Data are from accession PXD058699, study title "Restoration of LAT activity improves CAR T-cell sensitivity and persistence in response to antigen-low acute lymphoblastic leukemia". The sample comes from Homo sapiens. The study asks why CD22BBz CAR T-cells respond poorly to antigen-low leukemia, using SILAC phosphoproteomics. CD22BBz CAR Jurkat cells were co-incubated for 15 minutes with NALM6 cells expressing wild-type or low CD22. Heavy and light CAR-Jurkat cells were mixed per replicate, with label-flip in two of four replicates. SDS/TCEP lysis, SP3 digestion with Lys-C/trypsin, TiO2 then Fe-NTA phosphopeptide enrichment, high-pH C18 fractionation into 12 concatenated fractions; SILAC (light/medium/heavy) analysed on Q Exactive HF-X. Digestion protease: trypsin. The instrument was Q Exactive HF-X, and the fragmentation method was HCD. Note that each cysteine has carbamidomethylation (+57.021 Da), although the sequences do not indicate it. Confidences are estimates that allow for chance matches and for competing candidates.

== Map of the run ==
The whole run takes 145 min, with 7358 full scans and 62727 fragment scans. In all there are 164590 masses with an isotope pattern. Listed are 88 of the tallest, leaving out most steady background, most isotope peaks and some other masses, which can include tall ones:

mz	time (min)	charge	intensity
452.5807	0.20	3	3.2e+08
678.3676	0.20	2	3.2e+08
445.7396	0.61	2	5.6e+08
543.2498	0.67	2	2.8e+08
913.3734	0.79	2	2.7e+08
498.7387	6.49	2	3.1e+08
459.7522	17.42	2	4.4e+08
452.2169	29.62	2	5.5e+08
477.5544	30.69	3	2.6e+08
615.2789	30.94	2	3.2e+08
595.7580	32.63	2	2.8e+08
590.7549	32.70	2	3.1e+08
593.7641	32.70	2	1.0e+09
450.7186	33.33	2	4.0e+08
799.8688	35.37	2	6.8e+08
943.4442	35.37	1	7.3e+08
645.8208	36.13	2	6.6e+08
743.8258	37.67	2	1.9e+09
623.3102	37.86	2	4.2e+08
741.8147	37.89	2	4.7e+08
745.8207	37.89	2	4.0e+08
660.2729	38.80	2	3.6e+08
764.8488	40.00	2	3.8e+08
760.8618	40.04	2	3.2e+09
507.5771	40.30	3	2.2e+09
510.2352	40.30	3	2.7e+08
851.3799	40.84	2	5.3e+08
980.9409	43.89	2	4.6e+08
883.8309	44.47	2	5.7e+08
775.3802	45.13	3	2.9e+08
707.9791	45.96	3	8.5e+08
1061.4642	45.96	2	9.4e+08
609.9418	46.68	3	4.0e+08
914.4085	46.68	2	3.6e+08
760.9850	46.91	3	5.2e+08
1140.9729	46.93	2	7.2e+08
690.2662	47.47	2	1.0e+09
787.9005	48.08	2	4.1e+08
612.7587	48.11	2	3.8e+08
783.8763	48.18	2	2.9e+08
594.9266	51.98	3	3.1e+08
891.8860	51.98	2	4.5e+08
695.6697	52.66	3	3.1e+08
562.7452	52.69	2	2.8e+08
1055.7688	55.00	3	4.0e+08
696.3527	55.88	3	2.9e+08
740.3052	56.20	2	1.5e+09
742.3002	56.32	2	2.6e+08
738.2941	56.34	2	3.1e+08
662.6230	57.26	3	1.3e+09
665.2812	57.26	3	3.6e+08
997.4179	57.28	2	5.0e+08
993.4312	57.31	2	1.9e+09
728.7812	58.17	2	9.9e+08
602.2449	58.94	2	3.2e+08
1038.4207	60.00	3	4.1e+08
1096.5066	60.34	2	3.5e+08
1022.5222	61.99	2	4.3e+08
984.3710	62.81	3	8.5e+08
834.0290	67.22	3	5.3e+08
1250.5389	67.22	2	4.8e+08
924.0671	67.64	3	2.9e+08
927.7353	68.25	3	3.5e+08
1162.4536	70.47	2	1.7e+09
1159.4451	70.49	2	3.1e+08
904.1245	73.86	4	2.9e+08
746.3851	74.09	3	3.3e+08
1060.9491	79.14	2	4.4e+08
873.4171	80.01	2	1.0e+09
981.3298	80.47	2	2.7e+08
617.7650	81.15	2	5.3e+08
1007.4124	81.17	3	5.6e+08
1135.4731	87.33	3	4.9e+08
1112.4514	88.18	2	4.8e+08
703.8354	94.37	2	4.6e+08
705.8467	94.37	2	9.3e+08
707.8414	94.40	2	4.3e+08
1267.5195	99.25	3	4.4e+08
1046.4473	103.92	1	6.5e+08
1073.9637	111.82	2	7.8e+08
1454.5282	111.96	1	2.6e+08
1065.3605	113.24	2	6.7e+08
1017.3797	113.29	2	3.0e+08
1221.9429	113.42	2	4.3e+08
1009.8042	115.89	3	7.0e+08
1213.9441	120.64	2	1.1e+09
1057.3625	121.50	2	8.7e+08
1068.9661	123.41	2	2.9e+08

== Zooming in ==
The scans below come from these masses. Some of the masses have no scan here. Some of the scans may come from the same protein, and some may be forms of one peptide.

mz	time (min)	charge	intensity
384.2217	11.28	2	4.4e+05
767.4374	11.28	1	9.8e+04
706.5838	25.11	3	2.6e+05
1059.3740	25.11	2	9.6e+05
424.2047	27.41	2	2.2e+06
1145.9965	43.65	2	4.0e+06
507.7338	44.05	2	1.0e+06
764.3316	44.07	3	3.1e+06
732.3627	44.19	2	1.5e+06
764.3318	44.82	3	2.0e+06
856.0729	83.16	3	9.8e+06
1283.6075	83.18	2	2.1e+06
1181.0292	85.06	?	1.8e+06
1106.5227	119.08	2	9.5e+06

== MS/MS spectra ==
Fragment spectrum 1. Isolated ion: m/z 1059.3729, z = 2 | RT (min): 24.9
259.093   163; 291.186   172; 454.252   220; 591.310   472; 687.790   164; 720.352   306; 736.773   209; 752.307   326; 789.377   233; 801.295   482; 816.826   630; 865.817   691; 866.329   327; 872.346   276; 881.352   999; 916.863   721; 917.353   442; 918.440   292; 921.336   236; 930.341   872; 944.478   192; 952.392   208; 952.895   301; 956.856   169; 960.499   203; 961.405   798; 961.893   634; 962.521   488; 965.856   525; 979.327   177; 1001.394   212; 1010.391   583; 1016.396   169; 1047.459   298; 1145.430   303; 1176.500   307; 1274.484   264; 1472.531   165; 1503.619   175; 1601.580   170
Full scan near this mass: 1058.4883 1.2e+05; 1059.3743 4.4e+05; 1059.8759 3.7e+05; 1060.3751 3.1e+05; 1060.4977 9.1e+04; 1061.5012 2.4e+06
Best hit: R(+6.02)QYHES(+79.97)EEES(+79.97)EEEEAA
How sure: high, 99%
Source protein: Probable RNA-binding protein EIF1AD (EIF1AD, Q8N9N8)
Peaks accounted for:
259.093: int. EE
291.186: b2
454.252: b3
591.310: b4
720.352: b5
736.773: b11-H3PO4++
789.377: b6-H3PO4
801.295: b12-H3PO4++
865.817: b13-H3PO4++
930.341: b14-H3PO4++
965.856: b15-H3PO4++
979.327: b14++
1010.391: parent-H3PO4++
1016.396: b7
1047.459: b8-H3PO4
1145.430: b8
1176.500: b9-H3PO4
1274.484: b9
1472.531: b11-H3PO4
1601.580: b12-H3PO4

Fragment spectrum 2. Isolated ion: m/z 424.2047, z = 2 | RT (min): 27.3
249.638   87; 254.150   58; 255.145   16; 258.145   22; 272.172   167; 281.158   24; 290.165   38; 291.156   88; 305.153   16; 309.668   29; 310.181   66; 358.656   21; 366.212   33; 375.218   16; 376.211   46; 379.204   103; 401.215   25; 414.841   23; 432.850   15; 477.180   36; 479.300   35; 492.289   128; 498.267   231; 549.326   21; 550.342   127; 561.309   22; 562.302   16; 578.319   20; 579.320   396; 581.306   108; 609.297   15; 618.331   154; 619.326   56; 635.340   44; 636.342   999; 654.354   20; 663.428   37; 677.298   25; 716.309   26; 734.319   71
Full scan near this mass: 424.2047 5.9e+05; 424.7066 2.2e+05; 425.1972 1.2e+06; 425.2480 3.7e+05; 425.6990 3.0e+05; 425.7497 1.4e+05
Best hit: LGSLS(+79.97)ER(+6.02)
How sure: high, 99%
Source protein: Perilipin-3 (PLIN3, O60664)
Peaks accounted for:
258.145: b3
290.165: y5-H3PO4++
310.181: y2
358.656: y6-H2O++
375.218: parent-H3PO4++
379.204: y3-H3PO4
477.180: y3
492.289: y4-H3PO4
579.320: y5-H3PO4
636.342: y6-H3PO4
677.298: y5
716.309: y6-H2O
734.319: y6

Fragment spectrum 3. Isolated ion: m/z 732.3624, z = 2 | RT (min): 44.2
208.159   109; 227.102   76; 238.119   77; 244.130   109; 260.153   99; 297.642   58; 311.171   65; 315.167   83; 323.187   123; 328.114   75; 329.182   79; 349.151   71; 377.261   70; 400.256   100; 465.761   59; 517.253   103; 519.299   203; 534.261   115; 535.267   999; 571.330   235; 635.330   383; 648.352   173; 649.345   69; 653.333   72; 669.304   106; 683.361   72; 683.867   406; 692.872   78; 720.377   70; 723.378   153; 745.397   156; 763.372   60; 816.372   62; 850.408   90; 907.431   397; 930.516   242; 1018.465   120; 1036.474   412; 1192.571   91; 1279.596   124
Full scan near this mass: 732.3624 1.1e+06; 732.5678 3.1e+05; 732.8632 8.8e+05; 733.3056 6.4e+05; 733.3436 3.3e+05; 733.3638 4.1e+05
Best hit: LASGVEGSDIPDDGK(+4.03)
How sure: high, 99%
Source protein: Serine/threonine-protein kinase OSR1 (OXSR1, O95747)
Peaks accounted for:
208.159: y2
244.130: int. SGV
311.171: b4-H2O
315.167: int. ASGV
323.187: y3
328.114: int. PDD
329.182: b4
517.253: y5-H2O
535.267: y5
648.352: y6
763.372: y7
816.372: b9
850.408: y8
907.431: y9
1018.465: y10-H2O
1036.474: y10
1192.571: y12
1279.596: y13

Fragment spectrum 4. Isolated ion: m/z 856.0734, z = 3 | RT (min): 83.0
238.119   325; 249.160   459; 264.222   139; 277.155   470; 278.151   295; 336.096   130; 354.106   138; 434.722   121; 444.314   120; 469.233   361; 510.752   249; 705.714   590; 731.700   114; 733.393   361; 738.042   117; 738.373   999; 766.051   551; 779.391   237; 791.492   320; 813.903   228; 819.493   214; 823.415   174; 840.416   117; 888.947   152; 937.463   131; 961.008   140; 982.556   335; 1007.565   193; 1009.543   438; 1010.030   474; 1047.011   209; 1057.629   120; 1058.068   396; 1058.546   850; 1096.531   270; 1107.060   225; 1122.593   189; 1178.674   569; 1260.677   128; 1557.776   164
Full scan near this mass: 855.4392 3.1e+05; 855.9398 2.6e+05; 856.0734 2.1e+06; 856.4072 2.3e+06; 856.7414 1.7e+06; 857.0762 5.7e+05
Best hit: ATT(+79.97)PPNQGR(+6.02)PDS(+79.97)PVYANLQELK(+4.03)
How sure: medium, 70%
Alternatives: AT(+79.97)TPPNQGR(+6.02)PDS(+79.97)PVYANLQELK(+4.03) [very low, 20%]
Source protein: Rho GTPase-activating protein 12 (ARHGAP12, Q8IWW6)
Fragments explained for the leading candidate:
264.222: y2
336.096: b3-H2O
354.106: b3
738.373: y19+++
779.391: y13++
819.493: y7
823.415: parent-H3PO4+++
888.947: y15++
961.008: y17-H3PO4++
982.556: y8
1009.543: y18-H3PO4++
1058.068: y19-H3PO4++
1058.546: y18++
1107.060: y19++
1178.674: y10
1557.776: y13

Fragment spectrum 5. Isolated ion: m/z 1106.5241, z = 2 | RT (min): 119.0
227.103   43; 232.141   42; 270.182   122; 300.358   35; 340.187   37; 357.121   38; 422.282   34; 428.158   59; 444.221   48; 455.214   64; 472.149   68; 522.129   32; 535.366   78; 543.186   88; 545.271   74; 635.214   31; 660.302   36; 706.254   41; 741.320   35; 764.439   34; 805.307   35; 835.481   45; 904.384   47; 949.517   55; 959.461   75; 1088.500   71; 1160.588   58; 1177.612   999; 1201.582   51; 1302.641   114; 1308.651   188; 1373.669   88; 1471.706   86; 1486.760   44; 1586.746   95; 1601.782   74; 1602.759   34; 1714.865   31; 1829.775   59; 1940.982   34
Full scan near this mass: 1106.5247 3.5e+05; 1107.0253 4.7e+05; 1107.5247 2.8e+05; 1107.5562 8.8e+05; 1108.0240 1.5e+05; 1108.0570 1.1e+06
Best hit: VVALY(+79.97)DYMPMNANDLQLR(+6.02)
How sure: high, 99%
Source protein: Tyrosine-protein kinase BTK (BTK, Q06187)
Peaks accounted for:
270.182: b3
357.121: int. LY(+79.97)
422.282: y3
428.158: int. ALY(+79.97)
472.149: int. LY(+79.97)D
522.129: int. Y(+79.97)DY
535.366: y4
543.186: int. ALY(+79.97)D
635.214: int. LY(+79.97)DY
741.320: b6
764.439: y6
835.481: y7
904.384: b7
949.517: y8
1160.588: y10-NH3
1177.612: y10
1308.651: y11
1471.706: y12
1586.746: y13
1829.775: y14

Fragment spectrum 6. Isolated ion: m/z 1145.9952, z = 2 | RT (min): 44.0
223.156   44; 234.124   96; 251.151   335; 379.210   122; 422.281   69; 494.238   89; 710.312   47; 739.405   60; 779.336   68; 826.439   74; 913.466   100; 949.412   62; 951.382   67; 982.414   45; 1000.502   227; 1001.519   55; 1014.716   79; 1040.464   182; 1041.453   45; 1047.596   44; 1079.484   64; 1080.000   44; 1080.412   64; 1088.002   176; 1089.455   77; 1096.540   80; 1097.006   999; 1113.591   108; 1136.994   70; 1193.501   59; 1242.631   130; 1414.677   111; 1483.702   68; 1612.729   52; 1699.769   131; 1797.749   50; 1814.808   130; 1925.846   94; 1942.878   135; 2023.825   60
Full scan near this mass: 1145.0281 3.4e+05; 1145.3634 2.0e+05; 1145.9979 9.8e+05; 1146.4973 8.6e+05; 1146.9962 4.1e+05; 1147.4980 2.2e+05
Best hit: IHQDSES(+79.97)GDELSSSSTEQIR(+6.02)
How sure: high, 99%
Source protein: Rho GTPase-activating protein 12 (ARHGAP12, Q8IWW6)
Peaks accounted for:
223.156: a2
251.151: b2
379.210: b3
422.281: y3
494.238: b4
710.312: b6
739.405: y6
779.336: b7-H3PO4
826.439: y7
913.466: y8
951.382: b9-H3PO4
1000.502: y9
1040.464: y19-H3PO4++
1089.455: y19++
1097.006: parent-H3PO4++
1113.591: y10
1136.994: parent-H2O++
1193.501: b11-H3PO4
1242.631: y11
1414.677: y13
1483.702: y14-H3PO4
1612.729: y15-H3PO4
1699.769: y16-H3PO4
1797.749: y16
1814.808: y17-H3PO4
1942.878: y18-H3PO4
2023.825: y18-NH3

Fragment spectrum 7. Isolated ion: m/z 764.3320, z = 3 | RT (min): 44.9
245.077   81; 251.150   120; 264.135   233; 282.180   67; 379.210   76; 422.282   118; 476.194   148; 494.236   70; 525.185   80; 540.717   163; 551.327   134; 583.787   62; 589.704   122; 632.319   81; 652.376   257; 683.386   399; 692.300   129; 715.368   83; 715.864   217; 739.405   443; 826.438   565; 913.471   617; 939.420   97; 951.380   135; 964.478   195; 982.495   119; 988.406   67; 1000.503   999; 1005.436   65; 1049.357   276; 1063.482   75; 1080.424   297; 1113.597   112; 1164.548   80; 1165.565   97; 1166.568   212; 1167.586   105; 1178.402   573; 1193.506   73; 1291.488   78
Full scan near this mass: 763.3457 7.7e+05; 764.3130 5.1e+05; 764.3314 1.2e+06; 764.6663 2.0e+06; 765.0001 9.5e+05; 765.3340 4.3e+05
Same neutral mass as scan 6, in a different charge state. A modification may sit on another residue here, which would move the fragments between the two sites. The peaks in common include scan 6's b3, b4, y3, y6, y7, y8, y9 and y10.
Best hit: IHQDS(+79.97)ESGDELSSSSTEQIR(+6.02)
How sure: low, 55%
Alternatives: IHQDSES(+79.97)GDELSSSSTEQIR(+6.02) [low, 40%]
Source protein: Rho GTPase-activating protein 12 (ARHGAP12, Q8IWW6)
Fragments explained for the leading candidate:
245.077: int. DE
251.150: b2
379.210: b3
422.282: y3
476.194: b9-H3PO4++
494.236: b4
525.185: b9++
540.717: b10-H3PO4++
551.327: y4
589.704: b10++
652.376: y5
692.300: b6-H3PO4
739.405: y6
826.438: y7
913.471: y8
951.380: b9-H3PO4
982.495: y9-H2O
1000.503: y9
1049.357: b9
1080.424: b10-H3PO4
1113.597: y10
1178.402: b10
1193.506: b11-H3PO4
1291.488: b11

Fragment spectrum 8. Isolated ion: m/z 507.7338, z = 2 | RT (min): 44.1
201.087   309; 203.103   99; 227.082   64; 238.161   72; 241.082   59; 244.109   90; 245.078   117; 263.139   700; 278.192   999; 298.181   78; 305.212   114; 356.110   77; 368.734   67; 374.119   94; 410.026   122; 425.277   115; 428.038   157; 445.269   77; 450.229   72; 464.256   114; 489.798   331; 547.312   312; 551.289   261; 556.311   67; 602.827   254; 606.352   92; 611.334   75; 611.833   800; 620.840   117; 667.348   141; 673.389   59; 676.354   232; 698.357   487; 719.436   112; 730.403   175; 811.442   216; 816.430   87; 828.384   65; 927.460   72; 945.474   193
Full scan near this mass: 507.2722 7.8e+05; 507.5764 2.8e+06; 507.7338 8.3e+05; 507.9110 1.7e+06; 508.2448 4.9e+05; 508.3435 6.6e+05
Best hit: WGVEAS(+79.97)PGK(+4.03)
How sure: medium, 80%
Source protein: Zinc finger and BTB domain-containing protein 3 (ZBTB3, Q9H5J0), if the peptide is right
Peaks accounted for:
244.109: b2
305.212: y3
445.269: y5-H3PO4
673.389: y7-H3PO4
730.403: y8-H3PO4
828.384: y8

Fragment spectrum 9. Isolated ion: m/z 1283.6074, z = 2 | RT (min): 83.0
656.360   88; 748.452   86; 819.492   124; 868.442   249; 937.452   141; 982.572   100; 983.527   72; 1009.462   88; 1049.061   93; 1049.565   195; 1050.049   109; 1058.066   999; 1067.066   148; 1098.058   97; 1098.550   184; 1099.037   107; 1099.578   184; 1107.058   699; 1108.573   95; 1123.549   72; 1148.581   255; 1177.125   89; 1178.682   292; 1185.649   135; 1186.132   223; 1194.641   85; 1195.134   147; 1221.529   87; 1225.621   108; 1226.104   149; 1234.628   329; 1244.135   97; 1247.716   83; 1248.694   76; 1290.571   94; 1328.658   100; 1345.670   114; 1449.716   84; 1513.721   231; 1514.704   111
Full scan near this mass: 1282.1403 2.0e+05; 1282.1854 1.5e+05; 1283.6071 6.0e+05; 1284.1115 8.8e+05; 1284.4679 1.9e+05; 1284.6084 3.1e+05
Best hit: ATT(+79.97)PPNQGR(+6.02)PDS(+79.97)PVYANLQELK(+4.03)
How sure: fairly high, 90%
Source protein: Rho GTPase-activating protein 12 (ARHGAP12, Q8IWW6)
Peaks accounted for:
656.360: int. PPNQGR(+6.02)
748.452: y6
819.492: y7
1009.462: b9
1058.066: y19-H3PO4++
1098.058: y19-H2O++
1098.550: y19-NH3++
1107.058: y19++
1123.549: b11-H3PO4
1148.581: y20-H3PO4++
1178.682: y10
1221.529: b11
1234.628: parent-H3PO4++
1247.716: y11-H3PO4
1290.571: b12-H3PO4
1328.658: y11-NH3
1345.670: y11

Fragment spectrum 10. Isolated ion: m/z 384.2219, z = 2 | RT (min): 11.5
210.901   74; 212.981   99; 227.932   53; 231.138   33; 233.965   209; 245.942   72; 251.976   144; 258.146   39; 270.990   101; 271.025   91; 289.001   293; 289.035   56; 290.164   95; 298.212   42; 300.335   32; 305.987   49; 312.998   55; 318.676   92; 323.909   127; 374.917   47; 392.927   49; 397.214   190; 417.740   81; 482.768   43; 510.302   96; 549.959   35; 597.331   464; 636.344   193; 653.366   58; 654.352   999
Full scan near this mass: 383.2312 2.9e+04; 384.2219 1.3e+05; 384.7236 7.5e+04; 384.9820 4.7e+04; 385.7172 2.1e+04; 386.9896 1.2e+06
Compared with scan 2, this peptide measures about 79.97 Da lighter. Shared peaks include that scan's b3. Moved by the same mass: that scan's y3 to 397.214, y5 to 597.331, y6 to 654.352.
Best hit: LGSLSER(+6.02)
How sure: high, 98%
Source protein: Perilipin-3 (PLIN3, O60664)
Peaks accounted for:
258.146: b3
290.164: y5-H2O++
318.676: y6-H2O++
397.214: y3
510.302: y4
597.331: y5
636.344: y6-H2O
654.352: y6

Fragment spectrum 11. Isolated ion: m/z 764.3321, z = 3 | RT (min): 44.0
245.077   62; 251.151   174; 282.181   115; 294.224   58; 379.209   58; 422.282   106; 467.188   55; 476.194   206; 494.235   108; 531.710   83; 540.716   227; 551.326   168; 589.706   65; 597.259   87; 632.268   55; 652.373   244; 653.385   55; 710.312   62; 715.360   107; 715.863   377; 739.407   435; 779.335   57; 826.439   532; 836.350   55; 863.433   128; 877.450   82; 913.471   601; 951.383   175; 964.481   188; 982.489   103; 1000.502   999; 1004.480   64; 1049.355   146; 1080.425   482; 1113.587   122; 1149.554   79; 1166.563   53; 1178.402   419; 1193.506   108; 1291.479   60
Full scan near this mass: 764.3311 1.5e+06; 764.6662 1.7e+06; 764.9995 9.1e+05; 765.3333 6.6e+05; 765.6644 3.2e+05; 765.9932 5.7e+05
Same neutral mass as scan 6, in a different charge state and at about the same time. Recurring here: that scan's b4, b6, y3, y6, y7, y8, y9 and y10.
Best hit: IHQDSES(+79.97)GDELSSSSTEQIR(+6.02)
How sure: fairly high, 90%
Alternatives: IHQDS(+79.97)ESGDELSSSSTEQIR(+6.02) [very low, 10%]
Source protein: Rho GTPase-activating protein 12 (ARHGAP12, Q8IWW6)
Fragments explained for the leading candidate:
245.077: int. DE
251.151: b2
294.224: y2
379.209: b3
422.282: y3
476.194: b9-H3PO4++
494.235: b4
540.716: b10-H3PO4++
551.326: y4
589.706: b10++
597.259: b11-H3PO4++
652.373: y5
710.312: b6
739.407: y6
779.335: b7-H3PO4
826.439: y7
836.350: b8-H3PO4
913.471: y8
951.383: b9-H3PO4
982.489: y9-H2O
1000.502: y9
1049.355: b9
1080.425: b10-H3PO4
1113.587: y10
1178.402: b10
1193.506: b11-H3PO4
1291.479: b11

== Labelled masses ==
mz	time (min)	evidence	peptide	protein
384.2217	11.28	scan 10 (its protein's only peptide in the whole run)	LGSLSER(+6.02)	PLIN3 (rests on one peptide)
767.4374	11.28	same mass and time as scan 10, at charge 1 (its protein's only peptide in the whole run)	LGSLSER(+6.02)	PLIN3 (rests on one peptide)
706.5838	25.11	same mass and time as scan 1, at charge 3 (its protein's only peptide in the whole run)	R(+6.02)QYHES(+79.97)EEES(+79.97)EEEEAA	EIF1AD (rests on one peptide)
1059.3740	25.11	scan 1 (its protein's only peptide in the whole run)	R(+6.02)QYHES(+79.97)EEES(+79.97)EEEEAA	EIF1AD (rests on one peptide)
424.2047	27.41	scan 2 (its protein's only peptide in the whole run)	LGSLS(+79.97)ER(+6.02)	PLIN3 (rests on one peptide)
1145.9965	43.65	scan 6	IHQDSES(+79.97)GDELSSSSTEQIR(+6.02)	ARHGAP12
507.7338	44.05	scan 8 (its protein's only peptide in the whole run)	WGVEAS(+79.97)PGK(+4.03) (uncertain)	ZBTB3, if the peptide is right (rests on one peptide)
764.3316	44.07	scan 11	IHQDSES(+79.97)GDELSSSSTEQIR(+6.02) (site uncertain)	ARHGAP12
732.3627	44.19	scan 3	LASGVEGSDIPDDGK(+4.03)	OXSR1
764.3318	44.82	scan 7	IHQDS(+79.97)ESGDELSSSSTEQIR(+6.02) (site uncertain)	ARHGAP12
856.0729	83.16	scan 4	ATT(+79.97)PPNQGR(+6.02)PDS(+79.97)PVYANLQELK(+4.03) (site uncertain)	ARHGAP12
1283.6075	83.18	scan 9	ATT(+79.97)PPNQGR(+6.02)PDS(+79.97)PVYANLQELK(+4.03)	ARHGAP12
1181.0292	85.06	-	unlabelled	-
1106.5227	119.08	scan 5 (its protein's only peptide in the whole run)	VVALY(+79.97)DYMPMNANDLQLR(+6.02)	BTK (rests on one peptide)

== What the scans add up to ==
- Scans 4, 6, 7, 9 and 11: 2 peptides of Rho GTPase-activating protein 12 (ARHGAP12, Q8IWW6). These scans cover residues 209-250 of its 846 residues.